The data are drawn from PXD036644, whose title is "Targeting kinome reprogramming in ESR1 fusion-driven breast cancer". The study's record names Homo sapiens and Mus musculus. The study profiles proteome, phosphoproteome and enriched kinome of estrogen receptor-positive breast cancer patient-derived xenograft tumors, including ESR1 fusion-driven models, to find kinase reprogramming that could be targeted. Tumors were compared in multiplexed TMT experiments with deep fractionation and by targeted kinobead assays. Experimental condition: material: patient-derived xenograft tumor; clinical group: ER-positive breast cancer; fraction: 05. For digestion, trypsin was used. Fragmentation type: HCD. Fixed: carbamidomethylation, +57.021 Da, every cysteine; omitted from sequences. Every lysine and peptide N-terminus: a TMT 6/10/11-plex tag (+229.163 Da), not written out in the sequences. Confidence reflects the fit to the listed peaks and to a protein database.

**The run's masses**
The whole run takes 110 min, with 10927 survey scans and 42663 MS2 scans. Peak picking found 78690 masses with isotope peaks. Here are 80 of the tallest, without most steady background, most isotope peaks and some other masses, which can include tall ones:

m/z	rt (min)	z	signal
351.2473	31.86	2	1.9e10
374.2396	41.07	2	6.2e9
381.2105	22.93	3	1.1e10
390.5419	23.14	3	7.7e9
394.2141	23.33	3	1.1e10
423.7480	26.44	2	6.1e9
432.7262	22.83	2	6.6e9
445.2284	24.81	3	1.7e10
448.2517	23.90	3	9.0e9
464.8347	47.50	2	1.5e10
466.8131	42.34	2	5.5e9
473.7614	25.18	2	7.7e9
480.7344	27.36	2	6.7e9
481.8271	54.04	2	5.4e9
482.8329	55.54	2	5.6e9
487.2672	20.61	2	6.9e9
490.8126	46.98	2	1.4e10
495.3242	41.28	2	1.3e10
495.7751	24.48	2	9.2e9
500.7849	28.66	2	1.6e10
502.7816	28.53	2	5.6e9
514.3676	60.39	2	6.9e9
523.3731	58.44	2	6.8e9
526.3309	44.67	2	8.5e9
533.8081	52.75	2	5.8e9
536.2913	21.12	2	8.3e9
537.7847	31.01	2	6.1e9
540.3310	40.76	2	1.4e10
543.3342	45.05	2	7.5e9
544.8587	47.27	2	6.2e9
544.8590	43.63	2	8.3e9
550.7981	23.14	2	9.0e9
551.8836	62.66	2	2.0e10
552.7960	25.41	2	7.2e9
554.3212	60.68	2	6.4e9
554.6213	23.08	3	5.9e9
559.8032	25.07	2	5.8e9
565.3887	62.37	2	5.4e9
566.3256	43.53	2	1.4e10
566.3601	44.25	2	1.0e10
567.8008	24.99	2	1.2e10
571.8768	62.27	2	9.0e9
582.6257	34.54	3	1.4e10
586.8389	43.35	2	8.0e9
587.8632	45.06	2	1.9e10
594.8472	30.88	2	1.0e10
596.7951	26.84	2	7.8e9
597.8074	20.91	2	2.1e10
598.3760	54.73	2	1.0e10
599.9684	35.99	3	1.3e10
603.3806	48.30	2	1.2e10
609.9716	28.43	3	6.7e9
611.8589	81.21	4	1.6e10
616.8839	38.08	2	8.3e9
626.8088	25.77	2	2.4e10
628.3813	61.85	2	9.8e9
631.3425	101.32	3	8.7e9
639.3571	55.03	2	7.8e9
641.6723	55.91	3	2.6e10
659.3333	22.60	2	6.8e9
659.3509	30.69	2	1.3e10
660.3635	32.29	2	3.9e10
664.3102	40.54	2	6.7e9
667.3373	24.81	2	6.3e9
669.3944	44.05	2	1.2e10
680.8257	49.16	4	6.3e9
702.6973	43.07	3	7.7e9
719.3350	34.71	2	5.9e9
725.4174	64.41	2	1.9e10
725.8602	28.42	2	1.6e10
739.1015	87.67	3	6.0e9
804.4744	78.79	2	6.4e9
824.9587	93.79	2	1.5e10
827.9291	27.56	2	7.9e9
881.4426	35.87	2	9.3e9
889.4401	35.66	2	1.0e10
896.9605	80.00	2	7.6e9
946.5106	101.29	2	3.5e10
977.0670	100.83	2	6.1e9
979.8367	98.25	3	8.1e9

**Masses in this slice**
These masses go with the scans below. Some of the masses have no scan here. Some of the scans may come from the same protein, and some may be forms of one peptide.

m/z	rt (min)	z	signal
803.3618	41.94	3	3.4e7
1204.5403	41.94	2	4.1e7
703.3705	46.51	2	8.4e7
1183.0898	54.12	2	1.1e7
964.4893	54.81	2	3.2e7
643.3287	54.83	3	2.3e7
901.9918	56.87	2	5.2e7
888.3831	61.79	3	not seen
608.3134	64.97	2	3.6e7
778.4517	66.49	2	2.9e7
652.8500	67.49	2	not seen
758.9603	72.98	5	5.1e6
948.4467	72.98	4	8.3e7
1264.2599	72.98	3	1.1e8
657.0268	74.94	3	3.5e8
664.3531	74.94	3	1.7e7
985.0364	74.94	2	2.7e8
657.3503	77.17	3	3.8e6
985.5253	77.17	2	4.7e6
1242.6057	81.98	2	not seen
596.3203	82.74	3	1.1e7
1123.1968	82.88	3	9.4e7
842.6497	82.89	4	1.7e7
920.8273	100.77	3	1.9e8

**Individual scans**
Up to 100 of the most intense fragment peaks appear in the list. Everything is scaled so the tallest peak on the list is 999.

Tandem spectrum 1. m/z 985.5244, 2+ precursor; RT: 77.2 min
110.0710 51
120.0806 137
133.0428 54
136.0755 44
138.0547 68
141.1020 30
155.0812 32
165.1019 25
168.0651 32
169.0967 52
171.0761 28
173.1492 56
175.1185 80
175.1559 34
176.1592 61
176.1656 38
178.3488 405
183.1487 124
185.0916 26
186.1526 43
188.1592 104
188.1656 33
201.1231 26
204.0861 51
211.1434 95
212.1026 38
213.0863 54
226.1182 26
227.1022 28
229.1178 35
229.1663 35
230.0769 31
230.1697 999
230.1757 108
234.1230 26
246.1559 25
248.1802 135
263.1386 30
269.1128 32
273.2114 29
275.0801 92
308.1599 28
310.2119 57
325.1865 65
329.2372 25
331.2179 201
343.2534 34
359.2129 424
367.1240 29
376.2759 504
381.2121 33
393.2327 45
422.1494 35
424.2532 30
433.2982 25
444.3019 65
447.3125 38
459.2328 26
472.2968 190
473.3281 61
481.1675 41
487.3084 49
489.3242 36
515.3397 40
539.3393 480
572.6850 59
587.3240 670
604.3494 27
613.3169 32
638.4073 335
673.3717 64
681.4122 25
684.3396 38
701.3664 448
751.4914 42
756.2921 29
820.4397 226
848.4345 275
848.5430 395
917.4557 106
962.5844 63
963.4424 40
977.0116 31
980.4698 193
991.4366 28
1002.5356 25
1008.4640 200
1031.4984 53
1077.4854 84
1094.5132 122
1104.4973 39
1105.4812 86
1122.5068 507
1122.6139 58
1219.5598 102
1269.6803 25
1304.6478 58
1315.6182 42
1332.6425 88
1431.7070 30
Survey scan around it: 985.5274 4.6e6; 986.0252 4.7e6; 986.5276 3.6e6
Match: ELDNFCNPIVYK
Confidence: 99%
Protein: Heat shock 70 kDa protein 4L (Hspa4l, P48722, Mus musculus)
Ion assignments: 120.08 (F immonium) | 133.04 (C(cam) immonium) | 136.08 (Y immonium) | 183.15 (int PI-CO) | 201.12 (int LD-CO) | 211.14 (int PI) | 212.10 (int NP) | 229.12 (int LD) | 230.08 (int DN) | 230.17 (whole tag) | 263.14 (int VY) | 275.08 (int CN) | 310.21 (int PIV) | 325.19 (int NPI) | 331.22 (a1+) | 359.21 (b1+) | 376.28 (y1+) | 422.15 (int NFC) | 424.25 (int NPIV) | 444.30 (a2+) | 472.30 (b2+) | 539.34 (y2+) | 587.32 (b3+) | 638.41 (y3+) | 673.37 (a4+) | 684.34 (b4-NH3+) | 701.37 (b4+) | 751.49 (y4+) | 820.44 (a5+) | 848.43 (b5+) | 848.54 (y5+) | 962.58 (y6+) | 977.01 (prec-NH3++) | 980.47 (a6+) | 991.44 (b6-NH3+) | 1008.46 (b6+) | 1094.51 (a7+) | 1104.50 (b7-H2O+) | 1105.48 (b7-NH3+) | 1122.51 (b7+) | 1122.61 (y7+) | 1219.56 (b8+) | 1269.68 (y8+) | 1304.65 (a9+) | 1315.62 (b9-NH3+) | 1332.64 (b9+) | 1431.71 (b10+)

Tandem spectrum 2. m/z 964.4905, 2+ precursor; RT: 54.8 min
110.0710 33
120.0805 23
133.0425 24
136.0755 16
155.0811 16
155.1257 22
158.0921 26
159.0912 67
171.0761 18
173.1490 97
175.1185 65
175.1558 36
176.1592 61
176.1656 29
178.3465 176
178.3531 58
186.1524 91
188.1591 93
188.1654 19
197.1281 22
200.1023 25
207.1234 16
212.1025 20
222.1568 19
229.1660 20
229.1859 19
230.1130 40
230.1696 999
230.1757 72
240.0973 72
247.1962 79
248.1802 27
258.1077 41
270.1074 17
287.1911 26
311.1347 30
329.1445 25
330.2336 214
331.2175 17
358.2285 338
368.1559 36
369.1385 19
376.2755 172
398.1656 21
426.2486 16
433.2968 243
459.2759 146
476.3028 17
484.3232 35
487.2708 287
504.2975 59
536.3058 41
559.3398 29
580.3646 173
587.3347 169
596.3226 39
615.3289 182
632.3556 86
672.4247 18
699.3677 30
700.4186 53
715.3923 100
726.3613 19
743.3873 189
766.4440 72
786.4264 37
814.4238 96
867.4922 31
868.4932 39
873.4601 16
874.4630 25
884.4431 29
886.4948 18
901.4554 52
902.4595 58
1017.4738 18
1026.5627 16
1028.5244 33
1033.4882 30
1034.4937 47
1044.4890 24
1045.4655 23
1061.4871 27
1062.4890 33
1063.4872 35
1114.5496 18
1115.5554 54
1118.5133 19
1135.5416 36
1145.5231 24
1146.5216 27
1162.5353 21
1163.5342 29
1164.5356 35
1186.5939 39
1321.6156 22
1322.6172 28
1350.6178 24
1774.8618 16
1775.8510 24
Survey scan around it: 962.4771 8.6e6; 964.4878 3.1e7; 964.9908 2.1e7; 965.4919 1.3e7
Match: QEQQASCTWFGK
Confidence: 99%
Protein: Peripheral plasma membrane protein CASK (CASK, O14936)
Ion assignments: 120.08 (F immonium) | 133.04 (C(cam) immonium) | 159.09 (W immonium) | 200.10 (int QA) | 230.11 (int EQ-CO) | 230.17 (whole tag) | 240.10 (int EQ-H2O) | 258.11 (int EQ) | 330.23 (a1+) | 358.23 (b1+) | 376.28 (y1+) | 433.30 (y2+) | 459.28 (a2+) | 487.27 (b2+) | 580.36 (y3+) | 587.33 (a3+) | 615.33 (b3+) | 715.39 (a4+) | 726.36 (b4-NH3+) | 743.39 (b4+) | 766.44 (y4+) | 786.43 (a5+) | 814.42 (b5+) | 867.49 (y5+) | 873.46 (a6+) | 901.46 (b6+) | 902.46 (b6+ iso1) | 1033.49 (a7+) | 1061.49 (b7+) | 1062.49 (b7+ iso1) | 1063.49 (b7+ iso2) | 1114.55 (y7+) | 1162.54 (b8+) | 1163.53 (b8+ iso1) | 1164.54 (b8+ iso2)

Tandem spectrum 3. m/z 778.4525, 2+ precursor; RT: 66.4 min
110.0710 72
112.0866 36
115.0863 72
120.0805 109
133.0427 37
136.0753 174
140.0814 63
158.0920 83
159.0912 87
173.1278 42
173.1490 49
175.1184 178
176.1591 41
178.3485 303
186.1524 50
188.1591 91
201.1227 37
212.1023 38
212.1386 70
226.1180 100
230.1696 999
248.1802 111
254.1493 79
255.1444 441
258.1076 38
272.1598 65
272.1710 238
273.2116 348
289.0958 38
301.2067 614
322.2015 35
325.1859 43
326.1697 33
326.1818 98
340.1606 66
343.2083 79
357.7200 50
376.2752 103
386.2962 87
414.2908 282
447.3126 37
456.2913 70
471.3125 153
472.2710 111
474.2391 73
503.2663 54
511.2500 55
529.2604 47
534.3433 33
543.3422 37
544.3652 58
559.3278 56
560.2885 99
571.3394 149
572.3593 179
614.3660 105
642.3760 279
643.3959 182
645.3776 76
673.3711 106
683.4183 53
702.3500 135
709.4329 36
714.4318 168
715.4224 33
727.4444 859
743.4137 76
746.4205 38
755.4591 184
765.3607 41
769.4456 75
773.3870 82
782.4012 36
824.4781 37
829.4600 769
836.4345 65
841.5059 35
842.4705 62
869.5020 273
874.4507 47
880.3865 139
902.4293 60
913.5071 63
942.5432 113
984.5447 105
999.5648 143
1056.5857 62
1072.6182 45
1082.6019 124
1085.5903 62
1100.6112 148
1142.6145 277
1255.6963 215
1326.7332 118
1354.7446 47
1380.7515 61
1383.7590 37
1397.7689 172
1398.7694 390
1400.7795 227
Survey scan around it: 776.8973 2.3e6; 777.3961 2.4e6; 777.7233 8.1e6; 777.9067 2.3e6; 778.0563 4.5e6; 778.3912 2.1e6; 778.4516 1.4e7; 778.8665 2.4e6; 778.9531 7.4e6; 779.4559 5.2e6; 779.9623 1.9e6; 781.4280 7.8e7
Match: ALGTAADLGTLAPR
Confidence: 99%
Protein: Leukocyte receptor cluster member 9 (LENG9, Q96B70)
Ion assignments: 112.09 (R-NH3 immonium) | 158.09 (y1-NH3+) | 175.12 (y1+) | 230.17 (whole tag) | 254.15 (int LGT-H2O) | 255.14 (y2-NH3+) | 258.11 (int AAD) | 272.16 (int LGT) | 272.17 (y2+) | 273.21 (a1+) | 301.21 (b1+) | 326.18 (y3-NH3+) | 343.21 (y3+) | 386.30 (a2+) | 414.29 (b2+) | 456.29 (y4+) | 471.31 (b3+) | 544.37 (a4+) | 572.36 (b4+) | 614.37 (y6+) | 643.40 (b5+) | 709.43 (y7-H2O+) | 714.43 (b6+) | 727.44 (y7+) | 769.45 (prec-H2O++) | 829.46 (b7+) | 842.47 (y8+) | 913.51 (y9+) | 942.54 (b8+) | 984.54 (y10+) | 999.56 (b9+) | 1072.62 (a10+) | 1082.60 (b10-H2O+) | 1085.59 (y11+) | 1100.61 (b10+) | 1142.61 (y12+) | 1255.70 (y13+)

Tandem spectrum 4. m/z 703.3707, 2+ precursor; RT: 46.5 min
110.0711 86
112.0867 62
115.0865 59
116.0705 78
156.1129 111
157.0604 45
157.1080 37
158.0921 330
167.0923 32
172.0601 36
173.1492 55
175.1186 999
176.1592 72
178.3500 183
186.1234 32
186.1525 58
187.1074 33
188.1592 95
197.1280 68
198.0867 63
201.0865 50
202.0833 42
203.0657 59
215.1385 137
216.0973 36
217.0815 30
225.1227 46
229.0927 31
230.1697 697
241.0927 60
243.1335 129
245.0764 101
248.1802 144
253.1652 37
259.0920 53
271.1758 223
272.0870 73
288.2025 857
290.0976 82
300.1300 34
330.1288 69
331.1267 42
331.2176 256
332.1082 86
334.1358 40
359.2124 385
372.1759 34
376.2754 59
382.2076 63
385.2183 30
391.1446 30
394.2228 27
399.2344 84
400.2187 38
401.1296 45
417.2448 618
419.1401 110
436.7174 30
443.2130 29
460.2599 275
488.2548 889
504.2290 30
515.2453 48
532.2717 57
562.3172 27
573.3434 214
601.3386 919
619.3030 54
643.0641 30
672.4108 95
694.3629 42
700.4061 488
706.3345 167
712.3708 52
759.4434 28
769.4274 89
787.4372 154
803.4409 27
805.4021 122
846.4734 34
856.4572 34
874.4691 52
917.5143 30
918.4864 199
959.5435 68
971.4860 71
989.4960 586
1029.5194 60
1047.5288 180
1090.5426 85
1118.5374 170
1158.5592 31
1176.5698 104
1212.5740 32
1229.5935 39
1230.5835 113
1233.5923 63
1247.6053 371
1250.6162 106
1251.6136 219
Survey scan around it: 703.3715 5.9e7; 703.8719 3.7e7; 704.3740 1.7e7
Match: EELVSSDELR
Confidence: 99%
Protein: Oxidation resistance protein 1 (OXR1, Q8N573)
Ion assignments: 112.09 (R-NH3 immonium) | 157.11 (y1-H2O+) | 158.09 (y1-NH3+) | 175.12 (y1+) | 187.11 (int VS) | 203.07 (int SD) | 215.14 (int EL-CO) | 217.08 (int DE-CO) | 225.12 (int EL-H2O) | 230.17 (whole tag) | 243.13 (int EL) | 245.08 (int DE) | 271.18 (y2-NH3+) | 272.09 (int SSD-H2O) | 288.20 (y2+) | 290.10 (int SSD) | 331.22 (a1+) | 332.11 (int SDE) | 359.21 (b1+) | 399.23 (y3-H2O+) | 400.22 (y3-NH3+) | 417.24 (y3+) | 419.14 (int SSDE) | 460.26 (a2+) | 488.25 (b2+) | 515.25 (y4-NH3+) | 532.27 (y4+) | 573.34 (a3+) | 601.34 (b3+) | 619.30 (y5+) | 672.41 (a4+) | 694.36 (prec-H2O++) | 700.41 (b4+) | 706.33 (y6+) | 759.44 (a5+) | 769.43 (b5-H2O+) | 787.44 (b5+) | 805.40 (y7+) | 846.47 (a6+) | 856.46 (b6-H2O+) | 874.47 (b6+) | 918.49 (y8+) | 971.49 (b7-H2O+) | 989.50 (b7+) | 1029.52 (y9-H2O+) | 1047.53 (y9+) | 1090.54 (a8+) | 1118.54 (b8+)

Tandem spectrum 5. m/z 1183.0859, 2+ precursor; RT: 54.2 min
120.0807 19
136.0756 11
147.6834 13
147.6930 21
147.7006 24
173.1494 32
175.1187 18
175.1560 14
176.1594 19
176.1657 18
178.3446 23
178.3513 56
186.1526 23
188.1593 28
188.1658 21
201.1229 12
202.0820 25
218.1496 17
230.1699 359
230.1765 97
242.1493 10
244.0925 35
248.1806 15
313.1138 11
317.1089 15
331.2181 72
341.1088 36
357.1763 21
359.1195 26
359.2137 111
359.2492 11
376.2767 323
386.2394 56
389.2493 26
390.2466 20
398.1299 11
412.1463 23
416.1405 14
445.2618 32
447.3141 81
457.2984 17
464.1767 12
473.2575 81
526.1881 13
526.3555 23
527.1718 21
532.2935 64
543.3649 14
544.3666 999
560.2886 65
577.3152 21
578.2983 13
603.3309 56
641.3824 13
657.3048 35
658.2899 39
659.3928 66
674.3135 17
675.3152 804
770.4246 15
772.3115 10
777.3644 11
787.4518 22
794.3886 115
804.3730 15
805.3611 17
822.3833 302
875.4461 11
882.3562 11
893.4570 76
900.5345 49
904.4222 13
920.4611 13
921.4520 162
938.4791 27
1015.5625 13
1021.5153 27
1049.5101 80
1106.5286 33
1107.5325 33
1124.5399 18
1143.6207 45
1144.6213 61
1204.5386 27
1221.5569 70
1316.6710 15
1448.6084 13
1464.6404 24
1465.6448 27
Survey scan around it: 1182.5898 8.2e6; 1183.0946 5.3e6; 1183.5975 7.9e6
Match: ENSDFVQGN(deam)GADLQDPAK selected as M+1
Confidence: 90%
Protein: Fibulin-1 (Fbln1, Q08879, Mus musculus)
Ion assignments: 120.08 (F immonium) | 202.08 (int NS) | 230.17 (whole tag) | 242.15 (int LQ) | 244.09 (int QD) | 317.11 (int NSD) | 331.22 (a1+) | 357.18 (int DLQ) | 359.12 (int N(deam)GAD) | 359.21 (b1+) | 359.25 (y1-NH3+) | 376.28 (y1+) | 445.26 (a2+) | 447.31 (y2+) | 464.18 (int NSDF) | 473.26 (b2+) | 526.36 (y3-H2O+) | 532.29 (a3+) | 544.37 (y3+) | 560.29 (b3+) | 641.38 (y4-H2O+) | 657.30 (b4-H2O+) | 658.29 (b4-NH3+) | 659.39 (y4+) | 675.32 (b4+) | 770.42 (y5-NH3+) | 787.45 (y5+) | 794.39 (a5+) | 804.37 (b5-H2O+) | 805.36 (b5-NH3+) | 822.38 (b5+) | 893.46 (a6+) | 900.53 (y6+) | 904.42 (b6-NH3+) | 921.45 (b6+) | 1015.56 (y7+) | 1021.52 (a7+) | 1049.51 (b7+) | 1106.53 (b8+) | 1107.53 (b8+ iso1) | 1143.62 (y9+) | 1144.62 (y9+ iso1) | 1204.54 (b9-NH3+) | 1221.56 (b9+) | 1464.64 (b12+) | 1465.64 (b12+ iso1)

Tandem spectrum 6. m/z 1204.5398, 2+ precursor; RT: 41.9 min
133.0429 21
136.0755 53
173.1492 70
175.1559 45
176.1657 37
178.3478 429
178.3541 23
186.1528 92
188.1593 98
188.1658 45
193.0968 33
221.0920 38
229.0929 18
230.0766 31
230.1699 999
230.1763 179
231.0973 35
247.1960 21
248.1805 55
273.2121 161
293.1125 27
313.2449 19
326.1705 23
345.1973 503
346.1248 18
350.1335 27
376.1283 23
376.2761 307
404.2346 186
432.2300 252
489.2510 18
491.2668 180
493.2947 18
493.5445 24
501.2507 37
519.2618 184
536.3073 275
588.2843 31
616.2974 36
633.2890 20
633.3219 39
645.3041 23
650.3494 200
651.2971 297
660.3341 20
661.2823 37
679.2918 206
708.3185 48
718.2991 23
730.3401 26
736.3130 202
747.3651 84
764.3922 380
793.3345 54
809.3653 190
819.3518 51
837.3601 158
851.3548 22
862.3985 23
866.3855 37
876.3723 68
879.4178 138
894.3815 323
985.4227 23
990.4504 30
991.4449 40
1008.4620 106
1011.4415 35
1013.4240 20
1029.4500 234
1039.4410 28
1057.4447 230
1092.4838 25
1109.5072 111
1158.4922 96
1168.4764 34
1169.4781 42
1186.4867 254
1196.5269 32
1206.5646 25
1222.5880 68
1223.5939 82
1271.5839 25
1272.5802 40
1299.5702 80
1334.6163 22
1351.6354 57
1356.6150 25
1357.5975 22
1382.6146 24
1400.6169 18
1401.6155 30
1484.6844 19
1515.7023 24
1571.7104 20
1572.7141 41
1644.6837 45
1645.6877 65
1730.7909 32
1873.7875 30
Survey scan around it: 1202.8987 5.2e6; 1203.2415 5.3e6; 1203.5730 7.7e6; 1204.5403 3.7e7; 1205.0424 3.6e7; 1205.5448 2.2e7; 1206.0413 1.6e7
Match: DSSCGTGYELTEDNNCK
Confidence: 99%
Protein: Fibulin-1 (Fbln1, Q08879, Mus musculus)
Ion assignments: 133.04 (C(cam) immonium) | 136.08 (Y immonium) | 193.10 (int GY-CO) | 221.09 (int GY) | 229.09 (int NN) | 230.08 (int DN) | 230.17 (whole tag) | 231.10 (int TE) | 293.11 (int YE) | 345.20 (b1+) | 346.12 (int TED) | 350.13 (int GYE) | 376.13 (int CGTG) | 376.28 (y1+) | 404.23 (a2+) | 432.23 (b2+) | 491.27 (a3+) | 501.25 (b3-H2O+) | 519.26 (b3+) | 536.31 (y2+) | 633.32 (y3-NH3+) | 650.35 (y3+) | 651.30 (a4+) | 661.28 (b4-H2O+) | 679.29 (b4+) | 708.32 (a5+) | 718.30 (b5-H2O+) | 736.31 (b5+) | 747.37 (y4-NH3+) | 764.39 (y4+) | 809.37 (a6+) | 819.35 (b6-H2O+) | 837.36 (b6+) | 862.40 (y5-NH3+) | 866.39 (a7+) | 876.37 (b7-H2O+) | 879.42 (y5+) | 894.38 (b7+) | 990.45 (y6-H2O+) | 1008.46 (y6+) | 1029.45 (a8+) | 1039.44 (b8-H2O+) | 1057.44 (b8+) | 1092.48 (y7-NH3+) | 1109.51 (y7+) | 1158.49 (a9+) | 1168.48 (b9-H2O+) | 1169.48 (b9-H2O+ iso1) | 1186.49 (b9+) | 1222.59 (y8+) | 1223.59 (y8+ iso1) | 1271.58 (a10+) | 1299.57 (b10+) | 1334.62 (y9-NH3+) | 1351.64 (y9+) | 1382.61 (b11-H2O+) | 1400.62 (b11+) | 1401.62 (b11+ iso1) | 1571.71 (y11+) | 1644.68 (b13+) | 1645.69 (b13+ iso1)

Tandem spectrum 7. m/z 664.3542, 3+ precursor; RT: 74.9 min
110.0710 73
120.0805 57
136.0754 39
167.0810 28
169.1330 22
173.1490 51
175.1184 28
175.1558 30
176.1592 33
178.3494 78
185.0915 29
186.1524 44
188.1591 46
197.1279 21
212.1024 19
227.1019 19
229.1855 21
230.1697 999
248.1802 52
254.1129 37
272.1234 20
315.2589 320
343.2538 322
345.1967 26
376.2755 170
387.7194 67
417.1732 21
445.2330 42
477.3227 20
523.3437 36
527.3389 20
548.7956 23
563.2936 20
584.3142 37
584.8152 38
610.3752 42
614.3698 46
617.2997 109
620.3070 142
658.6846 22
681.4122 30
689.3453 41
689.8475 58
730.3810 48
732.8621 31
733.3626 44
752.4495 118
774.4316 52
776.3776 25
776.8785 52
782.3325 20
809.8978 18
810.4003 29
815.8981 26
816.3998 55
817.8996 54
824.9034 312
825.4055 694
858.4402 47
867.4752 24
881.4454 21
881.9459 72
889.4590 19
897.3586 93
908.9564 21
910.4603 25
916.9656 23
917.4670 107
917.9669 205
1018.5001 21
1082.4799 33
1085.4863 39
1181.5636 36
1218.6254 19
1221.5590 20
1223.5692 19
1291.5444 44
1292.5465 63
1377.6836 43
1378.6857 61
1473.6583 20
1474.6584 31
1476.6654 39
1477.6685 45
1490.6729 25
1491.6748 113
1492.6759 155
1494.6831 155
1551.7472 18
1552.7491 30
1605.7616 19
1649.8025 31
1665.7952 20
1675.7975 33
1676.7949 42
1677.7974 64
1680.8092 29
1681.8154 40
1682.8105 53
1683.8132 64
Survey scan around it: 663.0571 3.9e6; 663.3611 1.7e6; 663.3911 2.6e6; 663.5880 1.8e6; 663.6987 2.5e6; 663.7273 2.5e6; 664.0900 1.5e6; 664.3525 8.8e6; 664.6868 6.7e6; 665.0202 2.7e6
Match: LPSSPVYEDAASFK with a sodium ion in place of a proton (+21.982 Da) (unlocalised)
Confidence: 90%
Protein: Src substrate cortactin (CTTN, Q14247)
Ion assignments: 120.08 (F immonium) | 136.08 (Y immonium) | 230.17 (whole tag) | 254.11 (int PSS-H2O) | 272.12 (int PSS) | 315.26 (a1+) | 343.25 (b1+) | 376.28 (y1+) | 445.23 (y6++) | 523.34 (y2+) | 527.34 (b3+) | 610.38 (y3+) | 614.37 (b4+) | 658.68 (prec-NH3+++) | 681.41 (y4+) | 689.35 (y10++) | 689.85 (y10++ iso1) | 732.86 (y11++) | 733.36 (y11++ iso1) | 752.45 (y5+) | 776.38 (y12++) | 815.90 (y13-H2O++) | 824.90 (y13++) | 889.46 (y6+) | 1018.50 (y7+) | 1181.56 (y8+) | 1377.68 (y10+) | 1378.69 (y10+ iso1) | 1551.75 (y12+) | 1552.75 (y12+ iso1)

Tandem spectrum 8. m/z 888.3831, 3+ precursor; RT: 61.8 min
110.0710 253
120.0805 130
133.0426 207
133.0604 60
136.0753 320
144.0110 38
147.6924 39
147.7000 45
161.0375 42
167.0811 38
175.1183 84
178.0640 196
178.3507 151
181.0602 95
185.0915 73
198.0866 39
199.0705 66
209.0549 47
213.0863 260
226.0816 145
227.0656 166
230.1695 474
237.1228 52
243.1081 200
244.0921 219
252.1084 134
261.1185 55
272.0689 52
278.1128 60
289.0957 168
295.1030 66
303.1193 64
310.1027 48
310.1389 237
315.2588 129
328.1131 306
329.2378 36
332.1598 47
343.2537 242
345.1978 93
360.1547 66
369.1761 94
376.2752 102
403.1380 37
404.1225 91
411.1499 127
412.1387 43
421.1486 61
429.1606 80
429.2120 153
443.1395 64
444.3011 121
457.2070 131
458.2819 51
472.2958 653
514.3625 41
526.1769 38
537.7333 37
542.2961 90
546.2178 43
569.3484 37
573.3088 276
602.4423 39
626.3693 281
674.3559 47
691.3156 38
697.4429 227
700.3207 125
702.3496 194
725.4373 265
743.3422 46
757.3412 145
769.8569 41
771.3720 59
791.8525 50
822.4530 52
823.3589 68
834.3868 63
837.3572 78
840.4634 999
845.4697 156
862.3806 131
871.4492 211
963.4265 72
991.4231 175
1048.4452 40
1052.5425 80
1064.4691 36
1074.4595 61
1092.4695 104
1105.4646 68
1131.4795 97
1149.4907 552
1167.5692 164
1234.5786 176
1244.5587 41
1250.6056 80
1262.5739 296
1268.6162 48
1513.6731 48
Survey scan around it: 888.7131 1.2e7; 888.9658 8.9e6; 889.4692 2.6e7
Match: DIDECETGIHNCPPDFICQN
Confidence: 99%
Protein: Fibulin-1 (Fbln1, Q08879, Mus musculus)
Ion assignments: 110.07 (H immonium) | 120.08 (F immonium) | 133.04 (C(cam) immonium) | 133.06 (y1+) | 230.17 (whole tag) | 243.11 (y2-H2O+) | 244.09 (y2-NH3+) | 261.12 (y2+) | 310.14 (int PPD) | 345.20 (b1+) | 360.15 (int PDF) | 403.14 (y3-H2O+) | 404.12 (y3-NH3+) | 412.14 (int HNC) | 421.15 (y3+) | 457.21 (int PPDF) | 458.28 (b2+) | 573.31 (b3+) | 674.36 (a4+) | 691.32 (b10-H2O++) | 700.32 (b10++) | 702.35 (b4+) | 757.34 (b11++) | 834.39 (a5+) | 837.36 (b12++) | 862.38 (b5+) | 963.43 (a6+) | 991.42 (b6+) | 1064.47 (a7+) | 1074.46 (b7-H2O+) | 1092.47 (b7+) | 1131.48 (b8-H2O+) | 1149.49 (b8+) | 1234.58 (a9+) | 1244.56 (b9-H2O+) | 1262.57 (b9+) | 1513.67 (b11+)

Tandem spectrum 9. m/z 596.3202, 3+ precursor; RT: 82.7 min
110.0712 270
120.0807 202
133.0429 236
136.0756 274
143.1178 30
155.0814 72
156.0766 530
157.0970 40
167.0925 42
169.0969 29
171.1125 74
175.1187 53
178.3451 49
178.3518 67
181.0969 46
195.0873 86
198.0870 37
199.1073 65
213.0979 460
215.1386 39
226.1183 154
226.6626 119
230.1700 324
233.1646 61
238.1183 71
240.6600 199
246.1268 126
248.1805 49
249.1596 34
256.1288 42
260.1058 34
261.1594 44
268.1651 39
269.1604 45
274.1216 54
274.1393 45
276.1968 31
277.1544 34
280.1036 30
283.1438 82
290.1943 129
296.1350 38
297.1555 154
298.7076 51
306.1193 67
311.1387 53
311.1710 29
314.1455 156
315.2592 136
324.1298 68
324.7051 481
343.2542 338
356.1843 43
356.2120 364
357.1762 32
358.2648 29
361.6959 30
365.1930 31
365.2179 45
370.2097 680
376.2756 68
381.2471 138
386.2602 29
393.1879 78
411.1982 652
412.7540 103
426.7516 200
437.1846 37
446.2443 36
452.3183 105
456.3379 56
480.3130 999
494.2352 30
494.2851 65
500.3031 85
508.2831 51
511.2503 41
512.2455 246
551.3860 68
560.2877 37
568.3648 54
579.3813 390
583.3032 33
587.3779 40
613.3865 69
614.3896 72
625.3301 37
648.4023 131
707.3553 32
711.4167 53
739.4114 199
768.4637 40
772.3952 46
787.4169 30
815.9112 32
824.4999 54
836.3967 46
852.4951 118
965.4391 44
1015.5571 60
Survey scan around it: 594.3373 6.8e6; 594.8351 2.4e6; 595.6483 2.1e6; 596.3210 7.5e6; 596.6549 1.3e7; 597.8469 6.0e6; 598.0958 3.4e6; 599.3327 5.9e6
Match: IHVCLYFITPTGH
Confidence: 99%
Protein: Septin-8 (SEPTIN8, Q92599) (or a close relative)
Ion assignments: 110.07 (H immonium) | 120.08 (F immonium) | 133.04 (C(cam) immonium) | 136.08 (Y immonium) | 156.08 (y1+) | 171.11 (int TP-CO) | 181.10 (int TP-H2O) | 195.09 (y2-H2O+) | 199.11 (int TP) | 213.10 (y2+) | 215.14 (int IT) | 230.17 (whole tag) | 233.16 (int FI-CO) | 238.12 (int PTG-H2O) | 240.66 (b2++) | 246.13 (int CL-CO) | 249.16 (int LY-CO) | 256.13 (int PTG) | 260.11 (int VC) | 261.16 (int FI) | 274.12 (int CL) | 277.15 (int LY) | 283.14 (int YF-CO) | 290.19 (b3++) | 296.14 (y3-H2O+) | 311.14 (int YF) | 314.15 (y3+) | 315.26 (a1+) | 343.25 (b1+) | 357.18 (int TPTG) | 370.21 (b4++) | 393.19 (y4-H2O+) | 411.20 (y4+) | 426.75 (b5++) | 437.18 (int CLY) | 452.32 (a2+) | 480.31 (b2+) | 494.24 (y5-H2O+) | 508.28 (b6++) | 512.25 (y5+) | 551.39 (a3+) | 579.38 (b3+) | 625.33 (y6+) | 711.42 (a4+) | 739.41 (b4+) | 772.40 (y7+) | 824.50 (a5+) | 852.50 (b5+) | 1015.56 (b6+)

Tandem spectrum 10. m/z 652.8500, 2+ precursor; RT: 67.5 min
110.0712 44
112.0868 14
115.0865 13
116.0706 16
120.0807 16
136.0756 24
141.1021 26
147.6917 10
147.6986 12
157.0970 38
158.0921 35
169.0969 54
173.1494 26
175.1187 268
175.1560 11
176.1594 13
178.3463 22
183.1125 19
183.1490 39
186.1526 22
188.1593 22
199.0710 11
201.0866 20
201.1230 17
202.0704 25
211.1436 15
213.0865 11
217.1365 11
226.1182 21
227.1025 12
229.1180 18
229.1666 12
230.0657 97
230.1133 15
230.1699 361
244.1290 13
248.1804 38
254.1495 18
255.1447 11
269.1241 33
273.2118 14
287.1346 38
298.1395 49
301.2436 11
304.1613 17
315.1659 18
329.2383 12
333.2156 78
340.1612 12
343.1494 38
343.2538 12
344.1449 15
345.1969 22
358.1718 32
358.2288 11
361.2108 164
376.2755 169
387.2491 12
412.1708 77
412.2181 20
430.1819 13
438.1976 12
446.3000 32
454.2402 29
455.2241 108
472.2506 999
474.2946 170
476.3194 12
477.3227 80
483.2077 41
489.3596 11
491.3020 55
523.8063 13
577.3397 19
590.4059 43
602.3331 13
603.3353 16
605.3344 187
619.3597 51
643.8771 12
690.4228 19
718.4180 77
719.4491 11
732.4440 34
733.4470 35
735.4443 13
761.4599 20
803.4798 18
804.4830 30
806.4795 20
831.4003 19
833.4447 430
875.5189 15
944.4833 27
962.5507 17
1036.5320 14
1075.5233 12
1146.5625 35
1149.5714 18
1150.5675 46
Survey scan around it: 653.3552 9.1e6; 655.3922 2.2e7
Match: MLMLDPAER
Confidence: 99%
Protein: Peripheral plasma membrane protein CASK (CASK, O14936)
Ion assignments: 112.09 (R-NH3 immonium) | 141.10 (int PA-CO) | 158.09 (y1-NH3+) | 169.10 (int PA) | 175.12 (y1+) | 201.09 (int AE) | 201.12 (int LD-CO) | 213.09 (int DP) | 229.12 (int LD) | 230.17 (whole tag) | 287.13 (y2-NH3+) | 298.14 (int PAE) | 304.16 (y2+) | 333.22 (a1+) | 358.17 (y3-NH3+) | 361.21 (b1+) | 446.30 (a2+) | 454.24 (y4-H2O+) | 455.22 (y4-NH3+) | 472.25 (y4+) | 474.29 (b2+) | 577.34 (a3+) | 605.33 (b3+) | 690.42 (a4+) | 718.42 (b4+) | 831.40 (y7+) | 833.44 (b5+) | 944.48 (y8+)

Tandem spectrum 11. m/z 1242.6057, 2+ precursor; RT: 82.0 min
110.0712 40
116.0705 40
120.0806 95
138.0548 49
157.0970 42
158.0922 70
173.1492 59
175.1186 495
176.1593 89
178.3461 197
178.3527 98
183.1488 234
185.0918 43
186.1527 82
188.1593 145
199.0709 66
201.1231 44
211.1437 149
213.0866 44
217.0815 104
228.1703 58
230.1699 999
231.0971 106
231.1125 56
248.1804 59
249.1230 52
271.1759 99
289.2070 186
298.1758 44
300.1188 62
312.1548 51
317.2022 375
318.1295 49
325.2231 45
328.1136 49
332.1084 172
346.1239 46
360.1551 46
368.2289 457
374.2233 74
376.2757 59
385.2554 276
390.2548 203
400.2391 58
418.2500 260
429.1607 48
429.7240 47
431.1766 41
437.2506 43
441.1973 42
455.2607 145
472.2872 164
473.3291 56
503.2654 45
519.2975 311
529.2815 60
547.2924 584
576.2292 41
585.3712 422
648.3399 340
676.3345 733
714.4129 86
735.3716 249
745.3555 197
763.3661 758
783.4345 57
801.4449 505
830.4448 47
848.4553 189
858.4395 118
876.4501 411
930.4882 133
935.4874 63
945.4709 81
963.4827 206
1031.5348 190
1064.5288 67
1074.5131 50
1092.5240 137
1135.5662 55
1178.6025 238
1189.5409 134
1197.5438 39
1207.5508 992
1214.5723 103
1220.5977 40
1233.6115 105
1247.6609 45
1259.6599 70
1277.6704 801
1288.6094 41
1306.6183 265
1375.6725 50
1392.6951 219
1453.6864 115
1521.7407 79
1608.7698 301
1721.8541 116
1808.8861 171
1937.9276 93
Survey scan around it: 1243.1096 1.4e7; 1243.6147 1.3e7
Match: STEESLSEDVFTESELSPIR
Confidence: 99%
Protein: Oxidation resistance protein 1 (OXR1, Q8N573)
Ion assignments: 120.08 (F immonium) | 157.10 (int SP-CO) | 158.09 (y1-NH3+) | 175.12 (y1+) | 183.15 (int PI-CO) | 185.09 (int SP) | 199.07 (int ES-H2O) | 201.12 (int SL) | 211.14 (int PI) | 213.09 (int TE-H2O) | 217.08 (int ES) | 230.17 (whole tag) | 231.10 (int TE) | 231.11 (int FT-H2O) | 249.12 (int FT) | 271.18 (y2-NH3+) | 289.21 (a1+) | 298.18 (int LSP) | 300.12 (int TES-H2O) | 317.20 (b1+) | 318.13 (int TES) | 328.11 (int EES-H2O) | 332.11 (int SED) | 346.12 (int EES) | 368.23 (y3-NH3+) | 385.26 (y3+) | 390.25 (a2+) | 400.24 (b2-H2O+) | 418.25 (b2+) | 431.18 (int SEDV) | 455.26 (y4-NH3+) | 472.29 (y4+) | 519.30 (a3+) | 529.28 (b3-H2O+) | 547.29 (b3+) | 585.37 (y5+) | 648.34 (a4+) | 676.33 (b4+) | 714.41 (y6+) | 735.37 (a5+) | 745.36 (b5-H2O+) | 763.37 (b5+) | 783.43 (y7-H2O+) | 801.44 (y7+) | 848.46 (a6+) | 858.44 (b6-H2O+) | 876.45 (b6+) | 930.49 (y8+) | 935.49 (a7+) | 945.47 (b7-H2O+) | 963.48 (b7+) | 1031.53 (y9+) | 1064.53 (a8+) | 1074.51 (b8-H2O+) | 1092.52 (b8+) | 1178.60 (y10+) | 1189.54 (b9-H2O+) | 1207.55 (b9+) | 1233.61 (prec-H2O++) | 1259.66 (y11-H2O+) | 1277.67 (y11+) | 1288.61 (b10-H2O+) | 1306.62 (b10+) | 1375.67 (y12-NH3+) | 1392.70 (y12+) | 1453.69 (b11+) | 1521.74 (y13+) | 1608.77 (y14+) | 1721.85 (y15+) | 1808.89 (y16+) | 1937.93 (y17+)

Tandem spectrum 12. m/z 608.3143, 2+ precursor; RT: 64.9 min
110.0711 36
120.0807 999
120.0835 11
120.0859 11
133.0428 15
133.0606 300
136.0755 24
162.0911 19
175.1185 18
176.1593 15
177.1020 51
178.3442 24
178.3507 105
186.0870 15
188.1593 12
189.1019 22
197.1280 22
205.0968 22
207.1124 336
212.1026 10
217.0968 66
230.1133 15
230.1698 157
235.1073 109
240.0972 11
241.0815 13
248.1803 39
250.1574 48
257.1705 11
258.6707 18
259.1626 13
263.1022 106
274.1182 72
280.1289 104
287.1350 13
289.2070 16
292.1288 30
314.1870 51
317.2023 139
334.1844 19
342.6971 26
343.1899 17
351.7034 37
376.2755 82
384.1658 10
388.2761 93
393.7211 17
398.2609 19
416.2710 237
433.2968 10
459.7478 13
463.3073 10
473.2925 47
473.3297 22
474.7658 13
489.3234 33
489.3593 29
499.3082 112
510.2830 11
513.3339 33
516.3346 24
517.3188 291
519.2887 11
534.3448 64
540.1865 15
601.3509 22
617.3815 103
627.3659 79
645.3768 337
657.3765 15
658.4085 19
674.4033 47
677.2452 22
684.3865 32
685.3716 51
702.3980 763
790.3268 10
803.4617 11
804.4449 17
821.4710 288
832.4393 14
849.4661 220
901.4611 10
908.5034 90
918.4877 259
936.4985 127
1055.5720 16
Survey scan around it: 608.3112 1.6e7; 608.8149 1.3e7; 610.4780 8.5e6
Match: SVTQGFSFN
Confidence: 99%
Protein: Septin-8 (SEPTIN8, Q92599)
Ion assignments: 120.08 (F immonium) | 133.06 (y1+) | 177.10 (int GF-CO) | 186.09 (int QG) | 205.10 (int GF) | 207.11 (int FS-CO) | 212.10 (int TQ-H2O) | 217.10 (int FS-H2O) | 230.11 (int TQ) | 230.17 (whole tag) | 235.11 (int FS) | 263.10 (y2-NH3+) | 274.12 (int GFS-H2O) | 280.13 (y2+) | 287.14 (int TQG) | 289.21 (a1+) | 292.13 (int GFS) | 317.20 (b1+) | 388.28 (a2+) | 398.26 (b2-H2O+) | 416.27 (b2+) | 489.32 (a3+) | 499.31 (b3-H2O+) | 517.32 (b3+) | 617.38 (a4+) | 627.37 (b4-H2O+) | 645.38 (b4+) | 674.40 (a5+) | 684.39 (b5-H2O+) | 685.37 (b5-NH3+) | 702.40 (b5+) | 821.47 (a6+) | 832.44 (b6-NH3+) | 849.47 (b6+) | 908.50 (a7+) | 918.49 (b7-H2O+) | 936.50 (b7+)

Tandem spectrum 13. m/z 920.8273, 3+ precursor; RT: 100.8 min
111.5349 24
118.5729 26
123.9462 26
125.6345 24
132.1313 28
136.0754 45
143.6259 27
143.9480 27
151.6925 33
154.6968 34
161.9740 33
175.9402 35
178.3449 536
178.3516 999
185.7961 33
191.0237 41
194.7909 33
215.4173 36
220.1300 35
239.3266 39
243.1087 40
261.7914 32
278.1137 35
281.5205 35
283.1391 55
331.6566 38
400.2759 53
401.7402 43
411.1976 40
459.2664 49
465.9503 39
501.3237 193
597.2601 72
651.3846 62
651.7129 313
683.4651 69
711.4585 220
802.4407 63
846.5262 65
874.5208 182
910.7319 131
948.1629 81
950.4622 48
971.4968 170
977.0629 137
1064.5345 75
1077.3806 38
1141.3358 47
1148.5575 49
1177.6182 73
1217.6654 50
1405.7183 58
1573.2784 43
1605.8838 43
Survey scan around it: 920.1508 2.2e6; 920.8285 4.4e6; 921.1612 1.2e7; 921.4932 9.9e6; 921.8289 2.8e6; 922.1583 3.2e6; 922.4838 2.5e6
Match: AVTPLYPANQADIIFDITEGNLR
Confidence: 90%
Protein: Fibulin-1 (Fbln1, Q08879, Mus musculus)
Ion assignments: 136.08 (Y immonium) | 283.14 (int PAN) | 400.28 (b2+) | 411.20 (int PANQ) | 459.27 (y4+) | 501.32 (b3+) | 597.26 (int PANQAD) | 683.47 (a5+) | 711.46 (b5+) | 802.44 (y7+) | 846.53 (a6+) | 874.52 (b6+) | 1064.53 (y9+) | 1177.62 (y10+) | 1405.72 (y12+)

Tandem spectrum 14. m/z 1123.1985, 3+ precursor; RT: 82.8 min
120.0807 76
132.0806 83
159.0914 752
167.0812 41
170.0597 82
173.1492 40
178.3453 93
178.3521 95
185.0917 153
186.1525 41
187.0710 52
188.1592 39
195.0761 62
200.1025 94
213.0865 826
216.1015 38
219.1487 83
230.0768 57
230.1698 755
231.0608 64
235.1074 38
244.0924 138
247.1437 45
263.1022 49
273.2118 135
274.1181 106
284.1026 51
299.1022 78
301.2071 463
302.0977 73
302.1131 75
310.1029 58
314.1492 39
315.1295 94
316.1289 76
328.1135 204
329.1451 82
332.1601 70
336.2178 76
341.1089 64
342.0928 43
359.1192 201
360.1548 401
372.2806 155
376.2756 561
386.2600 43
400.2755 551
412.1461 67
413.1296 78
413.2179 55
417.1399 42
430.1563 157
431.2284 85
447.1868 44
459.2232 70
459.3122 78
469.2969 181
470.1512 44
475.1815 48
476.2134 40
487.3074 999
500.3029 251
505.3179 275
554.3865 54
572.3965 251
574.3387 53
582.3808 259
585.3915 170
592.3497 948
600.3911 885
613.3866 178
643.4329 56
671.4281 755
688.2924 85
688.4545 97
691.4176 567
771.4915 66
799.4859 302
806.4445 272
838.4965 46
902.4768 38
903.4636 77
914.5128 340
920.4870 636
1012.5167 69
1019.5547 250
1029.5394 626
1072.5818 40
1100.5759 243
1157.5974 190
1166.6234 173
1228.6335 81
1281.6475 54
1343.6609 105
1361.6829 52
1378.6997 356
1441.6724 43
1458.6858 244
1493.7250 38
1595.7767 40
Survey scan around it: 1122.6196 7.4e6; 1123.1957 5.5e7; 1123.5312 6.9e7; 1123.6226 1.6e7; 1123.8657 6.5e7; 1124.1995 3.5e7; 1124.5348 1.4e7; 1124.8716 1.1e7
Match: AVSIAQDDAGADDWETDPDFVNDVSEK
Confidence: 99%
Protein: Src substrate cortactin (CTTN, Q14247)
Ion assignments: 120.08 (F immonium) | 159.09 (W immonium) | 185.09 (int DP-CO) | 187.07 (int DA) | 200.10 (int AQ) | 213.09 (int DP) | 219.15 (int FV-CO) | 230.08 (int ND) | 230.17 (whole tag) | 231.06 (int DD) | 235.11 (int DF-CO) | 244.09 (int QD) | 247.14 (int FV) | 263.10 (int DF) | 273.21 (a1+) | 274.12 (int DW-CO) | 301.21 (b1+) | 302.10 (int DDA) | 302.11 (int DW) | 315.13 (int AQD) | 316.13 (int WE) | 328.11 (int DPD) | 329.15 (int VND) | 359.12 (int QDD) | 360.15 (int PDF) | 372.28 (a2+) | 376.28 (y1+) | 400.28 (b2+) | 417.14 (int DDW) | 430.16 (int AQDD) | 459.22 (int PDFV) | 459.31 (a3+) | 469.30 (b3-H2O+) | 475.18 (int DPDF) | 476.21 (int DFVN) | 487.31 (b3+) | 505.32 (y2+) | 572.40 (a4+) | 574.34 (y3-H2O+) | 582.38 (b4-H2O+) | 592.35 (y3+) | 600.39 (b4+) | 643.43 (a5+) | 671.43 (b5+) | 688.29 (int PDFVND) | 691.42 (y4+) | 771.49 (a6+) | 799.49 (b6+) | 806.44 (y5+) | 902.48 (y6-H2O+) | 903.46 (y6-NH3+) | 914.51 (b7+) | 920.49 (y6+) | 1012.52 (b8-NH3+) | 1019.55 (y7+) | 1029.54 (b8+) | 1072.58 (a9+) | 1100.58 (b9+) | 1157.60 (b10+) | 1166.62 (y8+) | 1228.63 (b11+) | 1281.65 (y9+) | 1343.66 (b12+) | 1361.68 (y10-NH3+) | 1378.70 (y10+) | 1441.67 (b13-NH3+) | 1458.69 (b13+) | 1493.73 (y11+)

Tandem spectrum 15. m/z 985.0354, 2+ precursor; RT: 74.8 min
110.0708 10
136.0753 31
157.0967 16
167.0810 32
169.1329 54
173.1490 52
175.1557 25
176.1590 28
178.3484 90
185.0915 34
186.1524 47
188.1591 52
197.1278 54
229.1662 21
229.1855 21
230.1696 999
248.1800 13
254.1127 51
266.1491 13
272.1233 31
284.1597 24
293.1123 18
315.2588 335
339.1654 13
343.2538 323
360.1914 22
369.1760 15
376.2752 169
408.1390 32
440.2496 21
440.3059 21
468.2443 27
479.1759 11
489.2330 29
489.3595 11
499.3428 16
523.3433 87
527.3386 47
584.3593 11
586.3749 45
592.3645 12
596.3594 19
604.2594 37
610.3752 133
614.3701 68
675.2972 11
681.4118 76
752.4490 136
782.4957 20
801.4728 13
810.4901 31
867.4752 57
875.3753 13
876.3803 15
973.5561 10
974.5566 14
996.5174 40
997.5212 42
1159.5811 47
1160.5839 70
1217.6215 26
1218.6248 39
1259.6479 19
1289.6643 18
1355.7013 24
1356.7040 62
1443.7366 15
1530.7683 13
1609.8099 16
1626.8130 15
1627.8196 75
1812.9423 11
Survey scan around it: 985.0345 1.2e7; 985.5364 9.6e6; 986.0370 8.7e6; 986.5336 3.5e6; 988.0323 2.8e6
Relative to scan 7, this peptide measures about 21.98 Da lighter. Shared peaks include that scan's b1+, b3+, b4+, y1+, y2+, y3+, y4+ and y5+. Shifted by that mass: scan 7's y6+ to 867.48, y7+ to 996.52, y8+ to 1159.58, y10+ to 1355.70.
Match: LPSSPVYEDAASFK
Confidence: 99%
Protein: Src substrate cortactin (CTTN, Q14247)
Ion assignments: 136.08 (Y immonium) | 157.10 (int PS-CO) | 167.08 (int PS-H2O) | 169.13 (int PV-CO) | 185.09 (int PS) | 197.13 (int PV) | 230.17 (whole tag) | 254.11 (int PSS-H2O) | 266.15 (int SPV-H2O) | 272.12 (int PSS) | 284.16 (int SPV) | 293.11 (int YE) | 315.26 (a1+) | 343.25 (b1+) | 360.19 (int PVY) | 369.18 (int PSSP) | 376.28 (y1+) | 408.14 (int YED) | 440.31 (b2+) | 468.24 (int PSSPV) | 479.18 (int YEDA) | 489.23 (int PVYE) | 499.34 (a3+) | 523.34 (y2+) | 527.34 (b3+) | 586.37 (a4+) | 592.36 (y3-H2O+) | 596.36 (b4-H2O+) | 604.26 (int PVYED) | 610.38 (y3+) | 614.37 (b4+) | 675.30 (int PVYEDA) | 681.41 (y4+) | 752.45 (y5+) | 782.50 (a6+) | 810.49 (b6+) | 867.48 (y6+) | 973.56 (b7+) | 996.52 (y7+) | 997.52 (y7+ iso1) | 1159.58 (y8+) | 1217.62 (b9+) | 1218.62 (b9+ iso1) | 1355.70 (y10+) | 1626.81 (y13+)

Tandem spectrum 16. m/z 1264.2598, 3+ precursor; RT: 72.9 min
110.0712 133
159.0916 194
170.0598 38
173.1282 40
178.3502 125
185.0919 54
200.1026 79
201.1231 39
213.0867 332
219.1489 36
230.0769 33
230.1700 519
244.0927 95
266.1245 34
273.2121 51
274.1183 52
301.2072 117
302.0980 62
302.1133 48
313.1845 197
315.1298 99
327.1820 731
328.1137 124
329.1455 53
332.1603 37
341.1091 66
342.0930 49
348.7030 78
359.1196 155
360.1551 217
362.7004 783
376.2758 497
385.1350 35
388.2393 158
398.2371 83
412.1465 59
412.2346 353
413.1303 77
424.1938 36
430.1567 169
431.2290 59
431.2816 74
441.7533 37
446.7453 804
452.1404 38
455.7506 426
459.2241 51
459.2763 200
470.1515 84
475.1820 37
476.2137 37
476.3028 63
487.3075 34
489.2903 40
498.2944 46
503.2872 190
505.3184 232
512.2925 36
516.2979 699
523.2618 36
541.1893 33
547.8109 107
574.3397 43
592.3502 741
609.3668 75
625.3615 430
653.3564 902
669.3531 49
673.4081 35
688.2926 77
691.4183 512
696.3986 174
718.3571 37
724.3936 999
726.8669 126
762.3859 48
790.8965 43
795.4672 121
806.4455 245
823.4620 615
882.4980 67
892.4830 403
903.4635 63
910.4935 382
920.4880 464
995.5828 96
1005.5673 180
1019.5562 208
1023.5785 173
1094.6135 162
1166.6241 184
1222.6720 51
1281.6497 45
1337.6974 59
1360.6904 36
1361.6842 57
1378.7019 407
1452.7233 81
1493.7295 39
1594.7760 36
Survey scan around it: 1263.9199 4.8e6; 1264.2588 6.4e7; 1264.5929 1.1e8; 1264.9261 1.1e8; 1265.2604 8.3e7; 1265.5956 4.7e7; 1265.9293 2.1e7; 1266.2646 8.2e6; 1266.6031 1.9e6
Compared with scan 14, the neutral mass is about 423.18 Da heavier. The peaks in common include that scan's y4+, y5+, y6+, y7+, y8+, y9+, y10+ and y11+. Shifted by that mass: scan 14's b2+ to 823.46 (b7+ here), b3+ to 910.49 (b8+ here), b4+ to 1023.58 (b9+ here), b5+ to 1094.61 (b10+ here), b6+ to 1222.67 (b11+ here).
Match: ASAGHAVSIAQDDAGADDWETDPDFVNDVSEK
Confidence: 99%
Protein: Src substrate cortactin (CTTN, Q14247)
Ion assignments: 110.07 (H immonium) | 159.09 (W immonium) | 173.13 (int SI-CO) | 185.09 (int DP-CO) | 200.10 (int AQ) | 201.12 (int SI) | 213.09 (int DP) | 230.08 (int ND) | 230.17 (whole tag) | 244.09 (int QD) | 266.12 (int AGH) | 273.21 (a1+) | 274.12 (int DW-CO) | 301.21 (b1+) | 302.10 (int DDA) | 302.11 (int DW) | 313.18 (int IAQ) | 315.13 (int AQD) | 327.18 (b5++) | 328.11 (int DPD) | 329.15 (int VND) | 359.12 (int QDD) | 360.16 (int PDF) | 362.70 (b6++) | 376.28 (y1+) | 388.24 (b2+) | 412.23 (b7++) | 430.16 (int AQDD) | 431.28 (a3+) | 446.75 (b8-H2O++) | 455.75 (b8++) | 459.22 (int PDFV) | 459.28 (b3+) | 475.18 (int DPDF) | 476.21 (int DFVN) | 487.31 (y2-H2O+) | 503.29 (b9-H2O++) | 505.32 (y2+) | 512.29 (b9++) | 516.30 (b4+) | 547.81 (b10++) | 574.34 (y3-H2O+) | 592.35 (y3+) | 625.36 (a5+) | 653.36 (b5+) | 669.35 (b12++) | 673.41 (y4-H2O+) | 688.29 (int PDFVND) | 691.42 (y4+) | 696.40 (a6+) | 718.36 (b13-NH3++) | 724.39 (b6+) | 726.87 (b13++) | 762.39 (b14++) | 790.90 (b15++) | 795.47 (a7+) | 806.45 (y5+) | 823.46 (b7+) | 882.50 (a8+) | 892.48 (b8-H2O+) | 903.46 (y6-NH3+) | 910.49 (b8+) | 920.49 (y6+) | 995.58 (a9+) | 1005.57 (b9-H2O+) | 1019.56 (y7+) | 1023.58 (b9+) | 1094.61 (b10+) | 1166.62 (y8+) | 1222.67 (b11+) | 1281.65 (y9+) | 1337.70 (b12+) | 1360.69 (y10-H2O+) | 1361.68 (y10-NH3+) | 1378.70 (y10+) | 1452.72 (b13+) | 1493.73 (y11+) | 1594.78 (y12+)

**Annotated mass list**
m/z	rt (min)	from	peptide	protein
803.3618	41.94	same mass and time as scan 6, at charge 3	DSSCGTGYELTEDNNCK	Fbln1
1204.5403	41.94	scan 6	DSSCGTGYELTEDNNCK	Fbln1
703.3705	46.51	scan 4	EELVSSDELR	OXR1
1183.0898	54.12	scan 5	ENSDFVQGN(deam)GADLQDPAK selected as M+1	Fbln1
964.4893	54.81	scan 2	QEQQASCTWFGK	CASK
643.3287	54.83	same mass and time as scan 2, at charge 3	QEQQASCTWFGK	CASK
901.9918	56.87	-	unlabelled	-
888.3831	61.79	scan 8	DIDECETGIHNCPPDFICQN	Fbln1
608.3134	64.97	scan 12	SVTQGFSFN	SEPTIN8
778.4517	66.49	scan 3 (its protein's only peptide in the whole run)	ALGTAADLGTLAPR	LENG9 (rests on one peptide)
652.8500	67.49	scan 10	MLMLDPAER	CASK
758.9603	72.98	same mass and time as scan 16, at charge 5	ASAGHAVSIAQDDAGADDWETDPDFVNDVSEK	CTTN
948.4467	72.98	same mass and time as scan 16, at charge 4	ASAGHAVSIAQDDAGADDWETDPDFVNDVSEK	CTTN
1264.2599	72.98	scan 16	ASAGHAVSIAQDDAGADDWETDPDFVNDVSEK	CTTN
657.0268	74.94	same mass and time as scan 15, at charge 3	LPSSPVYEDAASFK	CTTN
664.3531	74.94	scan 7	LPSSPVYEDAASFK with a sodium ion in place of a proton (+21.982 Da); the site is not settled	CTTN
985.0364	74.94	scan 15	LPSSPVYEDAASFK	CTTN
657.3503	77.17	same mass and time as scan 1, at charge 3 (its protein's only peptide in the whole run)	ELDNFCNPIVYK	Hspa4l (rests on one peptide)
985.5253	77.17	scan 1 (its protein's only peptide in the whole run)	ELDNFCNPIVYK	Hspa4l (rests on one peptide)
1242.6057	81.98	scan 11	STEESLSEDVFTESELSPIR	OXR1
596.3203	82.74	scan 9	IHVCLYFITPTGH	SEPTIN8 (or a close relative)
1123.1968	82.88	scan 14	AVSIAQDDAGADDWETDPDFVNDVSEK	CTTN
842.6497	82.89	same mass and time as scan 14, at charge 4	AVSIAQDDAGADDWETDPDFVNDVSEK	CTTN
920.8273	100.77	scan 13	AVTPLYPANQADIIFDITEGNLR	Fbln1

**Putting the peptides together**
- Scans 2 and 10: 2 peptides of Peripheral plasma membrane protein CASK (CASK, O14936). These scans cover residues 256-264 and 692-703 of its 926 residues.
- Scans 4 and 11: 2 peptides of Oxidation resistance protein 1 (OXR1, Q8N573). These scans cover residues 330-359 of its 874 residues.
- Scans 5, 6, 8 and 13: 4 peptides of Fibulin-1 (Fbln1, Q08879, Mus musculus). These scans cover residues 149-166, 247-283 and 622-644 of its 705 residues.
- Scans 7, 14, 15 and 16: 3 peptides of Src substrate cortactin (CTTN, Q14247). These scans cover residues 4-35 and 415-428 of its 550 residues.
- Scans 9 and 12: 2 peptides of Septin-8 (SEPTIN8, Q92599). These scans cover residues 38-46 and 150-162 of its 483 residues. 1 of the peptides could also come from a close relative.